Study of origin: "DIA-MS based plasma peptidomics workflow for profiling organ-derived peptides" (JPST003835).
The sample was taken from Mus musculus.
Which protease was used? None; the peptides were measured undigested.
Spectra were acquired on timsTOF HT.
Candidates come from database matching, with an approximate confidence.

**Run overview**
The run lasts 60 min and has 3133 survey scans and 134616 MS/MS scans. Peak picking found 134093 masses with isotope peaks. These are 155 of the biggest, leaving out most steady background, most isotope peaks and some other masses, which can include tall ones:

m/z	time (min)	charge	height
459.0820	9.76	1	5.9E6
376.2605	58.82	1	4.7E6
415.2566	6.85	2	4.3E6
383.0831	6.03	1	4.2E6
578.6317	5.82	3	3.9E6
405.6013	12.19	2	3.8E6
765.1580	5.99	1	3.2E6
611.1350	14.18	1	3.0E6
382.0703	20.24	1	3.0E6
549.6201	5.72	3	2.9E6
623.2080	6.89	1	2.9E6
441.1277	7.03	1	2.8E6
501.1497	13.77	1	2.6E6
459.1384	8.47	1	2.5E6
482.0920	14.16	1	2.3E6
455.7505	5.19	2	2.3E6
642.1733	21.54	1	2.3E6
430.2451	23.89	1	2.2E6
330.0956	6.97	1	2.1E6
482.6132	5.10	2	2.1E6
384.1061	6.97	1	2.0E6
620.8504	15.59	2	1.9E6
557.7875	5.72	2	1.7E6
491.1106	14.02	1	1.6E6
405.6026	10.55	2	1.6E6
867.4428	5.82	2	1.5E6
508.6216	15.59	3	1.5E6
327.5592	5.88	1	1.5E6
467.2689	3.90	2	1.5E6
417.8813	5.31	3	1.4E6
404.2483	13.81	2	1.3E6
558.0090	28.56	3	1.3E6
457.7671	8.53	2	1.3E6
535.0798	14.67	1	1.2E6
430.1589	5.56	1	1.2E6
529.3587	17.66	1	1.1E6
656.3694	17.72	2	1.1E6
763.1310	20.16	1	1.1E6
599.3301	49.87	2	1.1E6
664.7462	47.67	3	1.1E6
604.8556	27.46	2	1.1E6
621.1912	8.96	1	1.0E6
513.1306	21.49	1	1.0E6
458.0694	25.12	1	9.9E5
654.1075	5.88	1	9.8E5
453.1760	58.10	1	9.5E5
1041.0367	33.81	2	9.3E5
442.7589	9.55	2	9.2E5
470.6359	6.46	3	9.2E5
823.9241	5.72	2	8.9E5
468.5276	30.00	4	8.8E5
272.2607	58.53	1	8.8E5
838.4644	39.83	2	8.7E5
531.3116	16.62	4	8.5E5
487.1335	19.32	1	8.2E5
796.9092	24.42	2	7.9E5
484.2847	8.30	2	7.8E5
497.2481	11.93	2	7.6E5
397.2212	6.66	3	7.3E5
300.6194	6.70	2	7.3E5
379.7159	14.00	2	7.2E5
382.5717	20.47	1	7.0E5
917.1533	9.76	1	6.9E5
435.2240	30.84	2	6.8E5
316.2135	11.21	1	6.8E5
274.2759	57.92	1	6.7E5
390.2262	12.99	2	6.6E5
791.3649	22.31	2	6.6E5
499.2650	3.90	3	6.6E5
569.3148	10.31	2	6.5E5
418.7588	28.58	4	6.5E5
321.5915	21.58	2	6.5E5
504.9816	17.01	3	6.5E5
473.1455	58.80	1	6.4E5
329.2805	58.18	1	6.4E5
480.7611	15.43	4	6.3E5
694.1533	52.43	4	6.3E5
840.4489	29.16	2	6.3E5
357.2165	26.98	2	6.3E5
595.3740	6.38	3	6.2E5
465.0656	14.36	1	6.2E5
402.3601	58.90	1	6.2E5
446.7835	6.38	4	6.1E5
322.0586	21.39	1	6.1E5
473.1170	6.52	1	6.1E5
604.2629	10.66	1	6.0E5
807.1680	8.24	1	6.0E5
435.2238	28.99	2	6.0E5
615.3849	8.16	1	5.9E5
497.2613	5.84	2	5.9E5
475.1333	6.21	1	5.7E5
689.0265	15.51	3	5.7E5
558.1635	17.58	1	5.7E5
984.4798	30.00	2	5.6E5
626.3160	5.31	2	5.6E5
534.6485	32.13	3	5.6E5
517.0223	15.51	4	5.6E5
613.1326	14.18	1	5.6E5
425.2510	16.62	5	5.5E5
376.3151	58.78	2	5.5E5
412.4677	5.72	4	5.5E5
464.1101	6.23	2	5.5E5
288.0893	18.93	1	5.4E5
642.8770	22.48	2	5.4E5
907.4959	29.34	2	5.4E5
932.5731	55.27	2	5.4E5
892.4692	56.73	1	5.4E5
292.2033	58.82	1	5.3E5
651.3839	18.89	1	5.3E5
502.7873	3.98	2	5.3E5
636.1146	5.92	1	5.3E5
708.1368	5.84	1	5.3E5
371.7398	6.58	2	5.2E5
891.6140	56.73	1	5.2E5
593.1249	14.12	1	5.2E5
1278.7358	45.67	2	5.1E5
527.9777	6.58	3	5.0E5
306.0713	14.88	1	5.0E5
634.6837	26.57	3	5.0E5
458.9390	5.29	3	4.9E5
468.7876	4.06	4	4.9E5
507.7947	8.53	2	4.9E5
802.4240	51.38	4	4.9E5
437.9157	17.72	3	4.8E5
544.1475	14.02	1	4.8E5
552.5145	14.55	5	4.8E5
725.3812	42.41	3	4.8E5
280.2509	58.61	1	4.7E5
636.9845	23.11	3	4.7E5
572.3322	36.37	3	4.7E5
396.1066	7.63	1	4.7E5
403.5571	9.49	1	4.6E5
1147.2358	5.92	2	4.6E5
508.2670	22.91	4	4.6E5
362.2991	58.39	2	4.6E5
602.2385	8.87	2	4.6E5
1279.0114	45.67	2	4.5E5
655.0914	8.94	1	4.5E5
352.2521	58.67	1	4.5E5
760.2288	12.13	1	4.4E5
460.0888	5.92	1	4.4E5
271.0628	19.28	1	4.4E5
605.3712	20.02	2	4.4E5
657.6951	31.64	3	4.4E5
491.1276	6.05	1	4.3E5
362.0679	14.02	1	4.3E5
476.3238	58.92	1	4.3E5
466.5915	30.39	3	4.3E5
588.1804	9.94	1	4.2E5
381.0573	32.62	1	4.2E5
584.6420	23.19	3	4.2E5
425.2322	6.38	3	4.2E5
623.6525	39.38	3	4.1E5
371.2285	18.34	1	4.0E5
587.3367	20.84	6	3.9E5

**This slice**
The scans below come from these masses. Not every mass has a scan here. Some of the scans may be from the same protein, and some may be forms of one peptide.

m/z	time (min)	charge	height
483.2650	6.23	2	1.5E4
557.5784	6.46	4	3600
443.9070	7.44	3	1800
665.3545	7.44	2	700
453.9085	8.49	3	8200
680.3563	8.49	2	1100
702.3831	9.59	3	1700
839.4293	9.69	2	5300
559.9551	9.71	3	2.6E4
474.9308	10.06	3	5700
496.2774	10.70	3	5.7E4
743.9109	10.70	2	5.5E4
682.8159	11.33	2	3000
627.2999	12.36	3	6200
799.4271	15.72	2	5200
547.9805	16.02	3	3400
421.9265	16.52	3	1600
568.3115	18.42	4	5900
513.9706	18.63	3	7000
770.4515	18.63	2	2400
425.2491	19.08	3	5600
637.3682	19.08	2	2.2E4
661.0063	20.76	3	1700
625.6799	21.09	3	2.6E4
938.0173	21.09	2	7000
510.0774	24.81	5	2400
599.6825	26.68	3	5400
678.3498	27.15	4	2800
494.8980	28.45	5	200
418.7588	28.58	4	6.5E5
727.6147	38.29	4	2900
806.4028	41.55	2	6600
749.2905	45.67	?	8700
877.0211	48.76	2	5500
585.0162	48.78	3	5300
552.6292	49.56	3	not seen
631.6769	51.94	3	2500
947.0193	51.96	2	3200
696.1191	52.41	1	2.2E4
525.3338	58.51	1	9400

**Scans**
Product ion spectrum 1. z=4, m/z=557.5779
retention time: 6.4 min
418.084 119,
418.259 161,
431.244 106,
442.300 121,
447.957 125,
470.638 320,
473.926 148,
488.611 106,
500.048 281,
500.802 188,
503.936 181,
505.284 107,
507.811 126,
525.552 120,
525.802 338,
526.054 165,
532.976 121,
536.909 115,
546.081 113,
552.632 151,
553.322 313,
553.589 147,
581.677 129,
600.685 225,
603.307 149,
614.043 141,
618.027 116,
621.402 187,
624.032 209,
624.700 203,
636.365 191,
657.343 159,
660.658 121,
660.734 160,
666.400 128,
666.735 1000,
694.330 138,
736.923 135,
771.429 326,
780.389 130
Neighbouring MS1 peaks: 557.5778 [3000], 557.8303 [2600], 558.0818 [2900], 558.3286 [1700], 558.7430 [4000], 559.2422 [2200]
Candidate: MVKAKKAAQEQVLNASRARK - 60%
Source protein: DnaJ homolog subfamily C member 2 (Dnajc2, P54103), if the peptide is right
Marked peaks: 500.048 [y18++++] | 507.811 [y9++] | 553.322 [prec-NH3++++] | 636.365 [y11++] | 666.400 [y18+++] | 771.429 [y14++]

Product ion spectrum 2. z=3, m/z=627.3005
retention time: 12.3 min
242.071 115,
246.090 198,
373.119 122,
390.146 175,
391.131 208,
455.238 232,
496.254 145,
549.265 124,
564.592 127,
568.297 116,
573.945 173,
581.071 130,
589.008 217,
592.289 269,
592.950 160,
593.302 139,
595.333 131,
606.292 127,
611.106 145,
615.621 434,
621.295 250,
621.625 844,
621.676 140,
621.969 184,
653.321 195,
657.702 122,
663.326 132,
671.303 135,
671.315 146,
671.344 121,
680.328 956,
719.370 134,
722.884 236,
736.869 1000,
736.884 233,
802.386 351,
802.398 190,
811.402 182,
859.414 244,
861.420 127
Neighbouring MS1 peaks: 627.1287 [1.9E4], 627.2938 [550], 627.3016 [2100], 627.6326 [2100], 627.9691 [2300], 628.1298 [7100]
Candidate: RMVEHQKEYSAIMNGS - 90%
Source protein: FGGY carbohydrate kinase domain-containing protein (Fggy, A2AJL3)
Marked peaks: 246.090 [int MN] | 390.146 [y4-H2O] | 391.131 [y4-NH3] | 455.238 [b7++] | 549.265 [int QKEY] | 592.289 [b9-H2O++] | 621.295 [prec-H2O+++] | 621.625 [prec-NH3+++] | 653.321 [b5] | 671.315 [b11-H2O++] | 680.328 [b11++] | 736.869 [b12++] | 802.386 [b13++] | 859.414 [b14++]

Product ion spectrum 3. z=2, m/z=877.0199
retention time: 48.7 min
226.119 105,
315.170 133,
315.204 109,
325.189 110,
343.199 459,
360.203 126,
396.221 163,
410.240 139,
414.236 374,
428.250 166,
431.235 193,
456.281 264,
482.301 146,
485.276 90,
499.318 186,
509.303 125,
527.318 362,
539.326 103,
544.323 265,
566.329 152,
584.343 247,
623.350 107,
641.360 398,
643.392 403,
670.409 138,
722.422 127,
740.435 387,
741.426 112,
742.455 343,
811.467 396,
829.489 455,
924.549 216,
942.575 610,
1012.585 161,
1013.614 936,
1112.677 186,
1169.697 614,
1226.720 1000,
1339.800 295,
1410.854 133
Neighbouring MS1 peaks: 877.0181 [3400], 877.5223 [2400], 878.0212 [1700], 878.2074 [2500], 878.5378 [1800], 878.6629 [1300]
Candidate: ATAVALGGVALSVVIAARN - 99%
Source protein: Peptidyl-prolyl cis-trans isomerase FKBP8 (Fkbp8, O35465)
Marked peaks: 226.119 [b3-H2O] | 315.204 [a4] | 325.189 [b4-H2O] | 343.199 [b4] | 360.203 [y3] | 396.221 [b5-H2O] | 414.236 [b5] | 431.235 [y4] | 509.303 [b6-H2O] | 527.318 [b6] | 544.323 [y5] | 566.329 [b7-H2O] | 584.343 [b7] | 623.350 [b8-H2O] | 641.360 [b8] | 643.392 [y6] | 670.409 [y14++] | 722.422 [b9-H2O] | 740.435 [b9] | 742.455 [y7] | 811.467 [b10] | 829.489 [y8] | 924.549 [b11] | 942.575 [y9] | 1013.614 [y10] | 1112.677 [y11] | 1169.697 [y12] | 1226.720 [y13] | 1339.800 [y14] | 1410.854 [y15]

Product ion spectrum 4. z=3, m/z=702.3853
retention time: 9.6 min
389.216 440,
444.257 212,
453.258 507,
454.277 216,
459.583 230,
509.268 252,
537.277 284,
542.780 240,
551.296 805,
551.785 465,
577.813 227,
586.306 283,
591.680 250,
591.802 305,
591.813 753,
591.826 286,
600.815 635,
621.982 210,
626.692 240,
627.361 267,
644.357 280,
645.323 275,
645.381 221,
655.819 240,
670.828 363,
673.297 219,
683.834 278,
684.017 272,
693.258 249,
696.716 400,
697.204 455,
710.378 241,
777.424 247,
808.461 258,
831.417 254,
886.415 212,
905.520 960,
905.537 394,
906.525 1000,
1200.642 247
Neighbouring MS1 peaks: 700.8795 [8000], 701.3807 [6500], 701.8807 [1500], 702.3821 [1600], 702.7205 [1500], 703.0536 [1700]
Candidate: TEARPTTEKSVPYQRTLK - 60%
Source protein: Sarcosine dehydrogenase, mitochondrial (Sardh, Q99LB7), if the peptide is right
Marked peaks: 444.257 [y7-H2O++] | 453.258 [y7++] | 537.277 [b5-H2O] | 591.813 [b11-H2O++] | 600.815 [b11++] | 696.716 [prec-NH3+++] | 808.461 [y6] | 886.415 [b8] | 905.520 [y7] | 906.525 [y7 iso1] | 1200.642 [b11]

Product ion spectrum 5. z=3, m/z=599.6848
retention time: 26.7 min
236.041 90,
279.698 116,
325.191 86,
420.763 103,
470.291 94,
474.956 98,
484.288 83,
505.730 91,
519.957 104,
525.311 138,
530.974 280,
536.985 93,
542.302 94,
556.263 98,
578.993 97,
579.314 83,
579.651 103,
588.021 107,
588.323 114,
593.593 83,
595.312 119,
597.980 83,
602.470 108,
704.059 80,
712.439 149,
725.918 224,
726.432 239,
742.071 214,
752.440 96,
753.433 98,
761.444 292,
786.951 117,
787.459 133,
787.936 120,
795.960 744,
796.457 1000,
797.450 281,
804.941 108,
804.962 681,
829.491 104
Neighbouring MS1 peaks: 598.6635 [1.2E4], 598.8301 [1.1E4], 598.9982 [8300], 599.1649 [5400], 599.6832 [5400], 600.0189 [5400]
Candidate: QLKTLAGQQIRNVASLG - 90%
Source protein: Aldehyde oxidase 3 (Aox3, G3X982)
Marked peaks: 542.302 [y6-H2O] | 712.439 [b7] | 725.918 [b13++] | 752.440 [b14-H2O++] | 761.444 [b14++] | 795.960 [b15-H2O++] | 796.457 [b15-NH3++] | 804.962 [b15++] | 829.491 [y8]

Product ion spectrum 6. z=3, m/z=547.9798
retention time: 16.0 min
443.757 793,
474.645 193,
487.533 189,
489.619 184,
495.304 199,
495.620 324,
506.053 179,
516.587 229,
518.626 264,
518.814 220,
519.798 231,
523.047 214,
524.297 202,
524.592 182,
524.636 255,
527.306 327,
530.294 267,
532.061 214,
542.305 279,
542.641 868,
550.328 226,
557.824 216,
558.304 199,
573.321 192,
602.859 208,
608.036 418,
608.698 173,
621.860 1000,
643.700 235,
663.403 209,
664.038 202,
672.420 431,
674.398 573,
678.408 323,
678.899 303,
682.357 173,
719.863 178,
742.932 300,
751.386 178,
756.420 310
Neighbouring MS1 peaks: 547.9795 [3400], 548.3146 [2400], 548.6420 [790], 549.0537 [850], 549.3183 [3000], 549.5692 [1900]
Candidate: ASQLKLDHYRAALR - 60%
Source protein: Peptidyl-prolyl cis-trans isomerase FKBP8 (Fkbp8, O35465), if the peptide is right
Marked peaks: 443.757 [y7++] | 524.297 [y13+++] | 524.636 [y13+++ iso1] | 542.305 [prec-NH3+++] | 621.860 [y10++] | 678.408 [y11++] | 756.420 [b7]

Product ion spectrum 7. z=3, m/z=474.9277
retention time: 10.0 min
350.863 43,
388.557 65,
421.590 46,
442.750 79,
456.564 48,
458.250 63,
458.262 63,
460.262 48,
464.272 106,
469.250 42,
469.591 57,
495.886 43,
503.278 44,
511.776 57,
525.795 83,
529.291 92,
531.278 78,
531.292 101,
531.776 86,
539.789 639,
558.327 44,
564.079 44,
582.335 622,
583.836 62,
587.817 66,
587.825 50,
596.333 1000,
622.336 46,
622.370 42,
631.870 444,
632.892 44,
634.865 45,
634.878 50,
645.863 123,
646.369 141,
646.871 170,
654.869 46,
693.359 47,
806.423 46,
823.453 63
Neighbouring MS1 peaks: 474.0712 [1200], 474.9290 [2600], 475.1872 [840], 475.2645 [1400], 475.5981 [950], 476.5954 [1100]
Candidate: RAVMAAGARHGLVN - 99%
Source protein: Sarcosine dehydrogenase, mitochondrial (Sardh, Q99LB7)
Marked peaks: 442.750 [b9++] | 458.250 [b4] | 464.272 [int RHGL] | 469.250 [prec-NH3+++] | 529.291 [b5] | 531.278 [b11-NH3++] | 531.776 [b11-NH3++ iso1] | 539.789 [b11++] | 587.817 [b12-NH3++] | 596.333 [b12++] | 645.863 [b13++] | 646.369 [b13++ iso1] | 646.871 [b13++ iso2] | 806.423 [y8-NH3] | 823.453 [y8]

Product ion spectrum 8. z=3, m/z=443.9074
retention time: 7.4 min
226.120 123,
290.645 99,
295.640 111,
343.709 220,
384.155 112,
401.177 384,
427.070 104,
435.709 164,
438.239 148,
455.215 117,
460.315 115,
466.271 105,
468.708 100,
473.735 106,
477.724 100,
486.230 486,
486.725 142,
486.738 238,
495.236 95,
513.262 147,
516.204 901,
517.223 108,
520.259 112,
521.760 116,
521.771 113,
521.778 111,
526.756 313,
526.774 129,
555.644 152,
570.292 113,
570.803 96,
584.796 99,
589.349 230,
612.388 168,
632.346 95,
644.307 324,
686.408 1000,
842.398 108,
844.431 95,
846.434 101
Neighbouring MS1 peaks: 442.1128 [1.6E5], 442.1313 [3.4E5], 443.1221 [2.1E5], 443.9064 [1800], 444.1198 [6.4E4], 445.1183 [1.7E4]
Candidate: REDDKPETVIK - 99%
Source protein: GTP:AMP phosphotransferase AK3, mitochondrial (Ak3, Q9WTP7)
Marked peaks: 343.709 [y6++] | 384.155 [b3-NH3] | 401.177 [b3] | 435.709 [b7++] | 460.315 [y4] | 486.230 [b8++] | 516.204 [b4] | 526.756 [b9-H2O++] | 589.349 [y5] | 644.307 [b5] | 686.408 [y6]

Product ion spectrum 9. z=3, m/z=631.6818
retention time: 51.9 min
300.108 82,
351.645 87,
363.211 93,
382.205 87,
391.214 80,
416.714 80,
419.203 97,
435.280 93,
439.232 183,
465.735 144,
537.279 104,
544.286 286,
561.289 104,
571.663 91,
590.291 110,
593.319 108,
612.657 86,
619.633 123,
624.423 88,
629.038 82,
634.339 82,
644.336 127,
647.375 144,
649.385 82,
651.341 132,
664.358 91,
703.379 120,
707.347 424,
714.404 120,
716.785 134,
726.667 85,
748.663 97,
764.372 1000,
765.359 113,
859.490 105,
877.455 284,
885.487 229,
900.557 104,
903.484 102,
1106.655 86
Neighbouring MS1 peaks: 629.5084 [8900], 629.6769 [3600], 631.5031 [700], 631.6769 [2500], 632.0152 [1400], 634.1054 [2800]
Candidate: AGIGTVFGSLIIGYARNPS - 90%
Source protein: ATP synthase F(0) complex subunit C1, mitochondrial (Atp5mc1, Q9CR84) (or a close relative)
Marked peaks: 382.205 [b5-H2O] | 439.232 [y8++] | 544.286 [y5] | 703.379 [b8] | 707.347 [y6] | 764.372 [y7] | 877.455 [y8] | 885.487 [b10-H2O]

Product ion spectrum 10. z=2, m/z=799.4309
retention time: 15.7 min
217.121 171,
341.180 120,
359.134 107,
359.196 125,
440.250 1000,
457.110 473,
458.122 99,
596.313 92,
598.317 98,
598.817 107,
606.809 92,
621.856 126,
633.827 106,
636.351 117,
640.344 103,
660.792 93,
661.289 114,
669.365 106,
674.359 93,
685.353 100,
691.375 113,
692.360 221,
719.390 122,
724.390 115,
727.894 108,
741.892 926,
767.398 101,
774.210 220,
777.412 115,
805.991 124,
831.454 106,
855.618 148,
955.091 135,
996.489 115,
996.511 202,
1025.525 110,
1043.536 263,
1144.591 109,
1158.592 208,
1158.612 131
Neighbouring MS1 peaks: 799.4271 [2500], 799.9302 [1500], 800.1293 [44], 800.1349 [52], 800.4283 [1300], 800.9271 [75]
Candidate: [Gln->pyro-Glu]-QTKVPETTQKASVTP - 99%
Source protein: GTP:AMP phosphotransferase AK3, mitochondrial (Ak3, Q9WTP7)
Marked peaks: 217.121 [y2] | 341.180 [b3] | 440.250 [b4] | 598.317 [b11++] | 598.817 [b11++ iso1] | 685.353 [int PETTQK] | 691.375 [b13++] | 741.892 [b14++] | 767.398 [b7] | 831.454 [y8] | 996.489 [b9] | 1043.536 [y10-H2O] | 1158.592 [y11]

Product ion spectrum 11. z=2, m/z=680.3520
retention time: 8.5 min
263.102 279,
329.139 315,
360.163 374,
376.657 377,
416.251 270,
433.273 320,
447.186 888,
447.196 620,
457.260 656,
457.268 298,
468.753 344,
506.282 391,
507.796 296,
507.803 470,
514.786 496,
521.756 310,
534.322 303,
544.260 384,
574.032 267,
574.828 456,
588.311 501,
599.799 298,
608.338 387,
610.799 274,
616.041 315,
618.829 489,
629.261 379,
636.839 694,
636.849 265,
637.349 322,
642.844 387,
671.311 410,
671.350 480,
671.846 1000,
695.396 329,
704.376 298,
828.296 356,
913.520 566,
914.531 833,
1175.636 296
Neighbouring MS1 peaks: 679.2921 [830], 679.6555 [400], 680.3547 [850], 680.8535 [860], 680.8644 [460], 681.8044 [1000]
Candidate: SPFDPDNKRVKG - 90%
Source protein: Sarcosine dehydrogenase, mitochondrial (Sardh, Q99LB7)
Marked peaks: 447.186 [b4] | 457.268 [y8++] | 514.786 [y9++] | 588.311 [y10++] | 636.839 [y11++] | 642.844 [b11++] | 671.350 [prec-H2O++] | 671.846 [prec-NH3++] | 913.520 [y8] | 1175.636 [y10]

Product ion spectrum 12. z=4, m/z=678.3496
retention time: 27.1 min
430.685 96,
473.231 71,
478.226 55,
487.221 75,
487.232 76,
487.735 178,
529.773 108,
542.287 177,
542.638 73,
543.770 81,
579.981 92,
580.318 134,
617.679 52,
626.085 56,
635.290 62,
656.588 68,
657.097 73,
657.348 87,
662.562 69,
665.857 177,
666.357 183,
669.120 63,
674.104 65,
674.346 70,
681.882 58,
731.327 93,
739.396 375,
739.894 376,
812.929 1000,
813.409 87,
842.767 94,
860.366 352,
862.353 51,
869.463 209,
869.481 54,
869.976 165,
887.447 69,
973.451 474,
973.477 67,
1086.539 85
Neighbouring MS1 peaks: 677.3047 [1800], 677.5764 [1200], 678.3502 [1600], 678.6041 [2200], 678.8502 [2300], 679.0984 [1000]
Candidate: SPSKESDELIFFVNGKKVTERNAD - 90%
Source protein: Aldehyde oxidase 3 (Aox3, G3X982)
Marked peaks: 430.685 [b8++] | 478.226 [b9-H2O++] | 487.232 [b9++] | 542.287 [y14+++] | 543.770 [b10++] | 579.981 [y15+++] | 580.318 [y15+++ iso1] | 617.679 [y16+++] | 656.588 [y23++++] | 657.348 [y12-NH3++] | 665.857 [y12++] | 666.357 [y12++ iso1] | 674.104 [prec-NH3++++] | 731.327 [b7] | 739.396 [y13++] | 739.894 [y13++ iso1] | 812.929 [y14++] | 842.767 [y22+++] | 860.366 [b8] | 869.463 [y15++] | 973.451 [b9] | 1086.539 [b10]

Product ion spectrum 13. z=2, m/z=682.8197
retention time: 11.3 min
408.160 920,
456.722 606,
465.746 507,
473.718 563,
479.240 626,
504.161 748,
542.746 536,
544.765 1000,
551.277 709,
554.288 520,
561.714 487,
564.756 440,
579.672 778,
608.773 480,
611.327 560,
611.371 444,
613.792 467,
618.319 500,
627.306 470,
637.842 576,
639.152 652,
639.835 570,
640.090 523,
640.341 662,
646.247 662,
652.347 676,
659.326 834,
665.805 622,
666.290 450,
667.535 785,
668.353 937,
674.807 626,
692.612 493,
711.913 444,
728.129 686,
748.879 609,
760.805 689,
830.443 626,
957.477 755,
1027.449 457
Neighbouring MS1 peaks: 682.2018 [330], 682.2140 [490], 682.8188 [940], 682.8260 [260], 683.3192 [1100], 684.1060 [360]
Candidate: HQKEYSAIMNGS - 60%
Source protein: FGGY carbohydrate kinase domain-containing protein (Fggy, A2AJL3), if the peptide is right
Marked peaks: 408.160 [y4] | 479.240 [b8++] | 544.765 [b9++] | 957.477 [b8]

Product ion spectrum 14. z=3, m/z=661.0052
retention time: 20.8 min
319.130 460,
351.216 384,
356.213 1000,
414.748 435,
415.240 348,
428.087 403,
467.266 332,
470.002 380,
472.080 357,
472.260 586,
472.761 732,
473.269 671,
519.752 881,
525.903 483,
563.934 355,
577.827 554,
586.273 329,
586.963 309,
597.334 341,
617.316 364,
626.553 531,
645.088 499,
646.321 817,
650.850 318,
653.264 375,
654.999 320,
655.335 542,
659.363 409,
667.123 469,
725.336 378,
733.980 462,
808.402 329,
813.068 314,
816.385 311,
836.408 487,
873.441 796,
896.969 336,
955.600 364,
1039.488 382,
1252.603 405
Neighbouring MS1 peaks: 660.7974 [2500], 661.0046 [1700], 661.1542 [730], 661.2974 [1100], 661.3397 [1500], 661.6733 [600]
Candidate: HVHNKLVDPLYSMKEGN - 90%
Source protein: Glucosamine-6-phosphate deaminase 2 (Gnpda2, Q9CRC9)
Marked peaks: 319.130 [y3] | 356.213 [b6-H2O++] | 414.748 [b7++] | 472.260 [b8++] | 519.752 [y9++] | 654.999 [prec-H2O+++] | 655.335 [prec-NH3+++] | 1252.603 [y11]

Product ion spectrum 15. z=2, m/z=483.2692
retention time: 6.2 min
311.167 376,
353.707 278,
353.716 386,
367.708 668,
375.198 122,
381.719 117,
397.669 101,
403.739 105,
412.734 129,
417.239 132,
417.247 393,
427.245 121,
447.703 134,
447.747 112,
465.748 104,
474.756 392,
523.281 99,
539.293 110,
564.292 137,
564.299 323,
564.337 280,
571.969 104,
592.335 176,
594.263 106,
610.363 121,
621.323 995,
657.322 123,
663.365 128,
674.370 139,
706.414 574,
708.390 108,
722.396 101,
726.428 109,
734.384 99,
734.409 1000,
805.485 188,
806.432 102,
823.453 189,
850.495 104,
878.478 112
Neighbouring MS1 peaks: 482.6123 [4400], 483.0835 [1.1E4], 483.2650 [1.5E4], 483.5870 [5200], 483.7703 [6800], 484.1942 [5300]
Compared with scan 7, the neutral mass is about 457.24 Da lighter. Shared peaks include scan 7's y8. Shifted by that mass, divided by the ion's charge: that scan's b11++ to 311.167 (b7++ here), b12++ to 367.708 (b8++ here), b13++ to 417.239 (b9++ here).
Candidate: AAGARHGLVN - 99%
Source protein: Sarcosine dehydrogenase, mitochondrial (Sardh, Q99LB7)
Marked peaks: 311.167 [b7++] | 367.708 [b8++] | 417.239 [b9++] | 427.245 [b5] | 447.747 [y9++] | 474.756 [prec-NH3++] | 539.293 [y5] | 564.299 [b6] | 621.323 [b7] | 706.414 [a8] | 734.409 [b8] | 806.432 [y8-NH3] | 823.453 [y8]

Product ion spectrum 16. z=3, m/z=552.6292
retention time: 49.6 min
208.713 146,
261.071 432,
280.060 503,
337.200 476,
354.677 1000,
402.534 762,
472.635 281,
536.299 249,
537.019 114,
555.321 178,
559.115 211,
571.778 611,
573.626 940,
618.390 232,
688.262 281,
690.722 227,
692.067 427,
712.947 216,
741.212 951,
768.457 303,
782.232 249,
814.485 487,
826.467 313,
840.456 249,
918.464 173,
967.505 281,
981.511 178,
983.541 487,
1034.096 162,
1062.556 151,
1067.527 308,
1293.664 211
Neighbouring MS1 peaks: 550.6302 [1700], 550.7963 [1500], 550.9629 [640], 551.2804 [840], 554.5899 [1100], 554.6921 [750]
Candidate: not identified

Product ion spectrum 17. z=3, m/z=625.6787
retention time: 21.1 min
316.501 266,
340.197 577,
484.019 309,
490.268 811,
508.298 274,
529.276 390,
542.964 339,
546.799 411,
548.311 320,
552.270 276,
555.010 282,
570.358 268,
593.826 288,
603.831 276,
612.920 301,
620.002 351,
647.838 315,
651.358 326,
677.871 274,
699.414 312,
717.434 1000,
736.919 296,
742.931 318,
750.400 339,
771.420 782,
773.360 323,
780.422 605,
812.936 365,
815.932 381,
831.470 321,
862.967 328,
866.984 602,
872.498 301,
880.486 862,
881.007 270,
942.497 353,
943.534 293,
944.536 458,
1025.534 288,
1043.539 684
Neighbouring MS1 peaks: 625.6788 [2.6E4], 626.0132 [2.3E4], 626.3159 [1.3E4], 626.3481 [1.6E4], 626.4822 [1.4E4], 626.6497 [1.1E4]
Candidate: FLQTKVPETTQKASVTP - 90%
Source protein: GTP:AMP phosphotransferase AK3, mitochondrial (Ak3, Q9WTP7)
Marked peaks: 490.268 [b4] | 620.002 [prec-NH3+++] | 699.414 [b6-H2O] | 717.434 [b6] | 736.919 [b13++] | 771.420 [b14-H2O++] | 780.422 [b14++] | 831.470 [y8] | 880.486 [b16++] | 943.534 [b8] | 1043.539 [y10-H2O]

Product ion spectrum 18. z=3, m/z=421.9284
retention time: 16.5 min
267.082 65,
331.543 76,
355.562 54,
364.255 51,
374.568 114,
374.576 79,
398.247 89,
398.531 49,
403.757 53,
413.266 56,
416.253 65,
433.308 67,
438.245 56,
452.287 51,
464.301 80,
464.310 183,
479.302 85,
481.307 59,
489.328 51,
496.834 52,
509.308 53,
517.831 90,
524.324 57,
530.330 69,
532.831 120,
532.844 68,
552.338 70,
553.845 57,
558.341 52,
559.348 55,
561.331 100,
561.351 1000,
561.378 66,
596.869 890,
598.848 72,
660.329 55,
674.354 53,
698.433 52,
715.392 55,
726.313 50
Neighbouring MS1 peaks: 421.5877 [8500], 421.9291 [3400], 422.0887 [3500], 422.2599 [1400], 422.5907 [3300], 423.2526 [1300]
Candidate: AAGHLVRAIRLS - 90%
Source protein: Sarcosine dehydrogenase, mitochondrial (Sardh, Q99LB7)
Marked peaks: 355.562 [y9+++] | 374.568 [y10+++] | 398.247 [y11+++] | 416.253 [prec-NH3+++] | 464.310 [y8++] | 524.324 [y9-NH3++] | 532.844 [y9++] | 561.351 [y10++] | 596.869 [y11++] | 698.433 [y6-NH3]

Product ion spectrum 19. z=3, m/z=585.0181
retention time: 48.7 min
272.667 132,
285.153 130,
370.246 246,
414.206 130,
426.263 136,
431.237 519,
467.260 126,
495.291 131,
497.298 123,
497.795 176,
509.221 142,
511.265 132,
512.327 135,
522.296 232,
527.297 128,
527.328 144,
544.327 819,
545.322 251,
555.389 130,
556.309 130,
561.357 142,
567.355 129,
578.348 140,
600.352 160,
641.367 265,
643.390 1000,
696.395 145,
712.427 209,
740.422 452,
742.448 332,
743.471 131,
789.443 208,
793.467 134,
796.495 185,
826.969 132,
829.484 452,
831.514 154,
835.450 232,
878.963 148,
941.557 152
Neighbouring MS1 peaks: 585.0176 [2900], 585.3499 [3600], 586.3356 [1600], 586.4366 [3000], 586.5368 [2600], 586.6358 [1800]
The same neutral mass as scan 3, in a different charge state and at about the same time. The peaks in common include that scan's b6, b8, b9, y4, y5, y6, y7 and y8.
Candidate: ATAVALGGVALSVVIAARN - 90%
Source protein: Peptidyl-prolyl cis-trans isomerase FKBP8 (Fkbp8, O35465)
Marked peaks: 272.667 [y5++] | 414.206 [y4-NH3] | 431.237 [y4] | 527.297 [y5-NH3] | 527.328 [b6] | 544.327 [y5] | 641.367 [b8] | 643.390 [y6] | 740.422 [b9] | 742.448 [y7] | 793.467 [b10-H2O] | 829.484 [y8]

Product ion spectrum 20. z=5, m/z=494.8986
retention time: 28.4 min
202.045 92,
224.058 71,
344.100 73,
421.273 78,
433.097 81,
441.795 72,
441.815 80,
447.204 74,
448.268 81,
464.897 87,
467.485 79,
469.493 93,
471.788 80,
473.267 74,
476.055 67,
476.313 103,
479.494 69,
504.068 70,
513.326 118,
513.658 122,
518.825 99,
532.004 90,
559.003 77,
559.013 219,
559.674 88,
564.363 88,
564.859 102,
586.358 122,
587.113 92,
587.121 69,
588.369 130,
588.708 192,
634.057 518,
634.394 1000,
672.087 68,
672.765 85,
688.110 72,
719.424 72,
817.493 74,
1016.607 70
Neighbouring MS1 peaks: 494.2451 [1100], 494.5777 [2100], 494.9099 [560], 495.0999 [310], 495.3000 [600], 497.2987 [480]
Candidate: unknown

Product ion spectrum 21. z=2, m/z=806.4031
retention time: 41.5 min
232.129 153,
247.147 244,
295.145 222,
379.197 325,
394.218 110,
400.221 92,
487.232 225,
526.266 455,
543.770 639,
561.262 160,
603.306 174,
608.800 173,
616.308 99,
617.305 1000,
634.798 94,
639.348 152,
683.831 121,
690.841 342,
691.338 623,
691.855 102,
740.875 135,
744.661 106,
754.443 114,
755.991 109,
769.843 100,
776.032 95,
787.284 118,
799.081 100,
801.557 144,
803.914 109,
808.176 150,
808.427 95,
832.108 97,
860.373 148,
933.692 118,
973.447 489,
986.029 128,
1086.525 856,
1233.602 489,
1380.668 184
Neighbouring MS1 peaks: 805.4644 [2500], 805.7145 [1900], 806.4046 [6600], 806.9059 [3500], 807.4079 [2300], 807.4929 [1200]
Against scan 12, this peptide measures about 1098.58 Da lighter. The peaks in common include that scan's b8, b9, b9++, b10 and b10++.
Candidate: SPSKESDELIFFVN - 90%
Source protein: Aldehyde oxidase 3 (Aox3, G3X982)
Marked peaks: 232.129 [y2] | 247.147 [int FV] | 295.145 [int FF] | 379.197 [y3] | 400.221 [b4] | 487.232 [b9++] | 526.266 [y4] | 543.770 [b10++] | 608.800 [b11-NH3++] | 617.305 [b11++] | 639.348 [y5] | 690.841 [b12++] | 860.373 [b8] | 973.447 [b9] | 1086.525 [b10] | 1233.602 [b11] | 1380.668 [b12]

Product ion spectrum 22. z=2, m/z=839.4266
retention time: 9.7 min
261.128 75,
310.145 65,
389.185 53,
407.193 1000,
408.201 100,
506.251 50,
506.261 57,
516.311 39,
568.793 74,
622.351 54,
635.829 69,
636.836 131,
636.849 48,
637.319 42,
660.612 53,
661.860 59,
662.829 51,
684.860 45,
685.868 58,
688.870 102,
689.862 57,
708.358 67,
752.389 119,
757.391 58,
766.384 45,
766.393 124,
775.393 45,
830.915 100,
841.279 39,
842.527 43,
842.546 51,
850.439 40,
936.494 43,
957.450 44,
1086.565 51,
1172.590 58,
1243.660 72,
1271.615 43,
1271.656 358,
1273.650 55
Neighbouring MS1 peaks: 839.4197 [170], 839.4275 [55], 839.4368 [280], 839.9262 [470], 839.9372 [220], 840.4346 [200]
Candidate: ATEARPTTEKSVPYQ - 99%
Source protein: Sarcosine dehydrogenase, mitochondrial (Sardh, Q99LB7)
Marked peaks: 310.145 [y2] | 389.185 [y3-H2O] | 407.193 [y3] | 506.261 [y4] | 684.860 [b13++] | 688.870 [y12++] | 757.391 [b14-H2O++] | 766.393 [b14++] | 830.915 [prec-NH3++] | 850.439 [y7] | 957.450 [b9] | 1172.590 [b11] | 1243.660 [a12] | 1271.656 [b12]

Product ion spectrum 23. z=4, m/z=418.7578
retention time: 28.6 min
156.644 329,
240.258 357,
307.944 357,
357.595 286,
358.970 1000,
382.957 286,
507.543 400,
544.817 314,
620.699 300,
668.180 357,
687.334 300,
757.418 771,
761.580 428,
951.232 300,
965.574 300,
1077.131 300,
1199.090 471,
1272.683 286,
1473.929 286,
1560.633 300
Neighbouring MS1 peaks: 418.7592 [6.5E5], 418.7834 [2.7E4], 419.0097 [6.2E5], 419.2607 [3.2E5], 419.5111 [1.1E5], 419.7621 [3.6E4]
Candidate: no confident match

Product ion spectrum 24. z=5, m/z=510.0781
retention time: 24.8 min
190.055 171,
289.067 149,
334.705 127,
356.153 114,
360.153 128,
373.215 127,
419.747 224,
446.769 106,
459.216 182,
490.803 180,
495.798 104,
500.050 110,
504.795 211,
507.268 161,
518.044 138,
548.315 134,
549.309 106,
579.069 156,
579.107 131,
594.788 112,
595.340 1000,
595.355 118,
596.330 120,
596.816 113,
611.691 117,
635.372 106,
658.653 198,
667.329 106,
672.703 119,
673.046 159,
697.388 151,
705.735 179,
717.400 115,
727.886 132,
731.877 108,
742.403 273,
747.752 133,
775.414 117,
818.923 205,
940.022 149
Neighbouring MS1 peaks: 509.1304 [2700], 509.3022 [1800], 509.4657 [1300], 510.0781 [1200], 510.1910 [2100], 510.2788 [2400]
Candidate: YAAQVHLKSPFDPDNKRVKGIY - 60%
Source protein: Sarcosine dehydrogenase, mitochondrial (Sardh, Q99LB7), if the peptide is right
Marked peaks: 595.340 [y10++] | 727.886 [b13++] | 747.752 [y19+++]

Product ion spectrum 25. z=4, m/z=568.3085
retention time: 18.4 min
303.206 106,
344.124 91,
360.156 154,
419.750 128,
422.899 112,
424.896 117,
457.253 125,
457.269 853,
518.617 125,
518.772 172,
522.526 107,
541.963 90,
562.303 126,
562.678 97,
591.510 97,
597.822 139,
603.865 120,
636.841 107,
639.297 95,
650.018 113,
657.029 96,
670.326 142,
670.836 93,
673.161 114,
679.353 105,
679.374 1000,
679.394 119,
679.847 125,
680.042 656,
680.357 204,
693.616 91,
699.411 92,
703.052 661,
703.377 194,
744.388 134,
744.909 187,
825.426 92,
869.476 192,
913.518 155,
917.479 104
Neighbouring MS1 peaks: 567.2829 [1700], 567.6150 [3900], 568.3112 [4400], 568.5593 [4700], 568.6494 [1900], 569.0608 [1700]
Against scan 11, the neutral mass is about 910.52 Da heavier. Recurring here: that scan's y8, y8++ and y11++.
Candidate: YAAQVHLKSPFDPDNKRVKG - 90%
Source protein: Sarcosine dehydrogenase, mitochondrial (Sardh, Q99LB7)
Marked peaks: 303.206 [y3] | 360.156 [int PFD] | 424.896 [y11+++] | 457.269 [y8++] | 636.841 [y11++] | 670.326 [b6] | 670.836 [b12-NH3++] | 679.353 [b12++] | 679.374 [y18+++] | 680.357 [y12++] | 703.052 [y19+++] | 869.476 [y15++] | 913.518 [y8]

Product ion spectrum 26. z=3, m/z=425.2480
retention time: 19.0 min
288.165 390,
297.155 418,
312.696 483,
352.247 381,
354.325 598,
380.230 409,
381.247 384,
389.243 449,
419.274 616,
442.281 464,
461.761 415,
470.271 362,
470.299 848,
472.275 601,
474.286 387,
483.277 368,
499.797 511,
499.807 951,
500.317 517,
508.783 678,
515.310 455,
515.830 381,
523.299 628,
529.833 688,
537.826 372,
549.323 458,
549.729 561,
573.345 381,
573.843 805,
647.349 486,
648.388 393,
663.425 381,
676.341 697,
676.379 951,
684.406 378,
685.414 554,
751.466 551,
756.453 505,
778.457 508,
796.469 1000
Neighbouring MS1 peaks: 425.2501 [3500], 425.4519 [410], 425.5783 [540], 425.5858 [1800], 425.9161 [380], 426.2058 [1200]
Candidate: GAFGGKASKPGLLA - 90%
Source protein: Aldehyde oxidase 3 (Aox3, G3X982)
Marked peaks: 470.299 [y5] | 499.807 [y11++] | 573.345 [y12++] | 676.341 [b8] | 685.414 [y7] | 756.453 [y8]

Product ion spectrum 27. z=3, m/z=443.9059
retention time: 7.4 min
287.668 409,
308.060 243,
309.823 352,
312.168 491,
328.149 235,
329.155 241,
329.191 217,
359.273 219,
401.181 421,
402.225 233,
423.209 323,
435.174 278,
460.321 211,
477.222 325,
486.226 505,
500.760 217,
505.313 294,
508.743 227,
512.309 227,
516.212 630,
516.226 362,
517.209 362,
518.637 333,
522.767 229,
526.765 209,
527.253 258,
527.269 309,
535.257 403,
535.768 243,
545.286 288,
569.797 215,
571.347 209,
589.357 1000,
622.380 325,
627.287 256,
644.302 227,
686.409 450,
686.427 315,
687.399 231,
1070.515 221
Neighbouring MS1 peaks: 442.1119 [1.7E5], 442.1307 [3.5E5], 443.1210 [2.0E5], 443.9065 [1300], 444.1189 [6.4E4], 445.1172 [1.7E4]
The same precursor as scan 8 and at about the same time. Shared peaks include scan 8's b3, b4, b5, b8++, y4, y5 and y6.
Candidate: REDDKPETVIK - 99%
Source protein: GTP:AMP phosphotransferase AK3, mitochondrial (Ak3, Q9WTP7)
Marked peaks: 328.149 [int PET] | 401.181 [b3] | 460.321 [y4] | 477.222 [b8-H2O++] | 486.226 [b8++] | 516.212 [b4] | 527.253 [b9-NH3++] | 535.768 [b9++] | 571.347 [y5-H2O] | 589.357 [y5] | 644.302 [b5] | 686.409 [y6] | 1070.515 [b9]

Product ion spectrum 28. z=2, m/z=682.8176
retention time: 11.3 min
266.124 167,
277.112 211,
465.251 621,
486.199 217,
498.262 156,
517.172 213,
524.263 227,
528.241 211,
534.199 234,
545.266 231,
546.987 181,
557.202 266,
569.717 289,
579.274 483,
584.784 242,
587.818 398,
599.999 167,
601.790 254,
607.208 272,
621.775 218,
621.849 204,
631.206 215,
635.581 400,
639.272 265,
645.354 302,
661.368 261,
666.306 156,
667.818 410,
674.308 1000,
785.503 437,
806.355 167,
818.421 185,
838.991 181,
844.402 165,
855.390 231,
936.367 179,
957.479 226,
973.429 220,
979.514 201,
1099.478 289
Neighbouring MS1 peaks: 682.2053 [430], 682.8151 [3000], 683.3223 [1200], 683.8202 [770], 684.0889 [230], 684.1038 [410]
Candidate: HQKEYSAIMNGS - 90%
Source protein: FGGY carbohydrate kinase domain-containing protein (Fggy, A2AJL3)
Marked peaks: 266.124 [b2] | 277.112 [y3] | 601.790 [b10++] | 621.775 [b11-NH3++] | 674.308 [prec-NH3++] | 844.402 [b7] | 957.479 [b8]

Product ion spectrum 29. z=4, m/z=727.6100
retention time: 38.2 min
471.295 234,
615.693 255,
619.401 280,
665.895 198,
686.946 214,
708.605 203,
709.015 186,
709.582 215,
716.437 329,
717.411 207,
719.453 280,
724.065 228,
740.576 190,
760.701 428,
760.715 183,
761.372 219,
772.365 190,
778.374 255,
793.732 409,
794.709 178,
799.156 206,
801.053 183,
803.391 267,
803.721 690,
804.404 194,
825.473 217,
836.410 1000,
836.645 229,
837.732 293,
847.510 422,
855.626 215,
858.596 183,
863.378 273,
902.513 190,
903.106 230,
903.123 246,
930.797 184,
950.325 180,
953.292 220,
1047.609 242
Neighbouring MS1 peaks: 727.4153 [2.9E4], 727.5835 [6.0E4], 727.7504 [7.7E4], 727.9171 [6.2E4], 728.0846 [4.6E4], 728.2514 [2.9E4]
Candidate: not identified

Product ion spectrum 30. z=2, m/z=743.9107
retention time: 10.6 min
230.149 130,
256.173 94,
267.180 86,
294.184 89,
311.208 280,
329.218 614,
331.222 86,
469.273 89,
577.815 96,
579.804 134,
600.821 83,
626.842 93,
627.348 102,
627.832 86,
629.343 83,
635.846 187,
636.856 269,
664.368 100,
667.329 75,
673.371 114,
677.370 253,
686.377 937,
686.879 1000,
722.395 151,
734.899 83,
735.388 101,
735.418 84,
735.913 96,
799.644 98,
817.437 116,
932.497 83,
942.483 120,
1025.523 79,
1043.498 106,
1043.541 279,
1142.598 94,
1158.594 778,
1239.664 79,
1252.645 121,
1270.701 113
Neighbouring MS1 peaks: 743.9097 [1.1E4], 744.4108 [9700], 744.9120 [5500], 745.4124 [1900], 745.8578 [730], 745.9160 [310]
Against scan 10, this peptide measures about 111.04 Da lighter. Recurring here: scan 10's y11. Shifted by that mass, divided by the ion's charge: scan 10's b4 to 329.218 (b3 here), b14++ to 686.377 (b13++ here).
Candidate: TKVPETTQKASVTP - 90%
Source protein: GTP:AMP phosphotransferase AK3, mitochondrial (Ak3, Q9WTP7)
Marked peaks: 230.149 [b2] | 311.208 [b3-H2O] | 329.218 [b3] | 579.804 [y11++] | 626.842 [b12-H2O++] | 627.348 [b12-H2O++ iso1] | 629.343 [y12++] | 677.370 [b13-H2O++] | 686.377 [b13++] | 686.879 [b13++ iso1] | 734.899 [prec-H2O++] | 735.388 [prec-NH3++] | 932.497 [y9] | 1043.541 [y10-H2O] | 1158.594 [y11] | 1239.664 [y12-H2O] | 1270.701 [b12]

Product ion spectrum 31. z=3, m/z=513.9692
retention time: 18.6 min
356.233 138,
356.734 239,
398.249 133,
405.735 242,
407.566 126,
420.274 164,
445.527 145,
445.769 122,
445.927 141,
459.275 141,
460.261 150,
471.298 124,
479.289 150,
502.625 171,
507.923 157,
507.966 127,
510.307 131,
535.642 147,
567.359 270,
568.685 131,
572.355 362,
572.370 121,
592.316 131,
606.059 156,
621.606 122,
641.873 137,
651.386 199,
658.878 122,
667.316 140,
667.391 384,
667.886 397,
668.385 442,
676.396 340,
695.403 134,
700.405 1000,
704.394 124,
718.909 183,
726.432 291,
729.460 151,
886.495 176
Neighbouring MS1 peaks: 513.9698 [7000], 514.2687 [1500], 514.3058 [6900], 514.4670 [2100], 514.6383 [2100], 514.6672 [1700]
Candidate: QLKTLAGQQIRNVA - 90%
Source protein: Aldehyde oxidase 3 (Aox3, G3X982)
Marked peaks: 459.275 [y4] | 471.298 [b4] | 507.966 [prec-H2O+++] | 567.359 [b5-NH3] | 572.355 [y5] | 667.391 [b12-H2O++] | 667.886 [b12-NH3++] | 668.385 [b12-NH3++ iso1] | 676.396 [b12++] | 695.403 [b7-NH3] | 700.405 [y6]

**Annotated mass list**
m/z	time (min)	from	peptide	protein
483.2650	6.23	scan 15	AAGARHGLVN	Sardh
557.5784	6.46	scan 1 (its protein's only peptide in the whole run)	MVKAKKAAQEQVLNASRARK (uncertain)	Dnajc2, if the peptide is right (rests on one peptide)
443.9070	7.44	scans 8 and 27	REDDKPETVIK	Ak3
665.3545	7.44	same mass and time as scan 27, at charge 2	REDDKPETVIK	Ak3
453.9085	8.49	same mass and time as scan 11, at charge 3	SPFDPDNKRVKG	Sardh
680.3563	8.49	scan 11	SPFDPDNKRVKG	Sardh
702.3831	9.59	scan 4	TEARPTTEKSVPYQRTLK (uncertain)	Sardh, if the peptide is right
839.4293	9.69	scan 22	ATEARPTTEKSVPYQ	Sardh
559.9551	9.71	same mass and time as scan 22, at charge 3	ATEARPTTEKSVPYQ	Sardh
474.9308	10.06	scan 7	RAVMAAGARHGLVN	Sardh
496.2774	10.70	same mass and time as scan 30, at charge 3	TKVPETTQKASVTP	Ak3
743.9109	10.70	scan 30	TKVPETTQKASVTP	Ak3
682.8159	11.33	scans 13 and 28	HQKEYSAIMNGS	Fggy
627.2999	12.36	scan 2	RMVEHQKEYSAIMNGS	Fggy
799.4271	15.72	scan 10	[Gln->pyro-Glu]-QTKVPETTQKASVTP	Ak3
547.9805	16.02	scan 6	ASQLKLDHYRAALR (uncertain)	Fkbp8, if the peptide is right
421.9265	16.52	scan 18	AAGHLVRAIRLS	Sardh
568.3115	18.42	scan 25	YAAQVHLKSPFDPDNKRVKG	Sardh
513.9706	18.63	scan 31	QLKTLAGQQIRNVA	Aox3
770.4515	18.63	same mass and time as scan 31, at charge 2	QLKTLAGQQIRNVA	Aox3
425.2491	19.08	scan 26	GAFGGKASKPGLLA	Aox3
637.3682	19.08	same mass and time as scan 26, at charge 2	GAFGGKASKPGLLA	Aox3
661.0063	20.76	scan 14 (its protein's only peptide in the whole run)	HVHNKLVDPLYSMKEGN	Gnpda2 (rests on one peptide)
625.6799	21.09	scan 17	FLQTKVPETTQKASVTP	Ak3
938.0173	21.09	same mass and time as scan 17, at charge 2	FLQTKVPETTQKASVTP	Ak3
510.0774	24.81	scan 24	YAAQVHLKSPFDPDNKRVKGIY (uncertain)	Sardh, if the peptide is right
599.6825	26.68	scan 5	QLKTLAGQQIRNVASLG	Aox3
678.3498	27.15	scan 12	SPSKESDELIFFVNGKKVTERNAD	Aox3
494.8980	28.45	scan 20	unknown	-
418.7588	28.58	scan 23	unknown	-
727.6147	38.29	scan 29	unknown	-
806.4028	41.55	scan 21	SPSKESDELIFFVN	Aox3
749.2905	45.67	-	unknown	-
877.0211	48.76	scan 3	ATAVALGGVALSVVIAARN	Fkbp8
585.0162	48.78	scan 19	ATAVALGGVALSVVIAARN	Fkbp8
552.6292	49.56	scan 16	unknown	-
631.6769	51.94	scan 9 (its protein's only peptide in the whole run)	AGIGTVFGSLIIGYARNPS	Atp5mc1 (or a close relative) (rests on one peptide)
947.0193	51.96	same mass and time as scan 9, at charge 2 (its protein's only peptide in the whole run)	AGIGTVFGSLIIGYARNPS	Atp5mc1 (or a close relative) (rests on one peptide)
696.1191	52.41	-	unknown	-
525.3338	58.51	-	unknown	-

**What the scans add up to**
- Scans 2 and 28: 2 peptides of FGGY carbohydrate kinase domain-containing protein (Fggy, A2AJL3). These scans cover residues 537-552 of its 552 residues. Scan 13 may belong here too.
- Scans 5, 12, 21, 26 and 31: 5 peptides of Aldehyde oxidase 3 (Aox3, G3X982). These scans cover residues 2-25, 340-356 and 801-814 of its 1335 residues.
- Scans 7, 11, 15, 18, 22 and 25: 6 peptides of Sarcosine dehydrogenase, mitochondrial (Sardh, Q99LB7). These scans cover residues 29-43, 718-729, 750-763 and 898-917 of its 919 residues. Scans 4 and 24 may belong here too.
- Scans 8, 10, 17, 27 and 30: 4 peptides of GTP:AMP phosphotransferase AK3, mitochondrial (Ak3, Q9WTP7). These scans cover residues 161-171 and 211-227 of its 227 residues.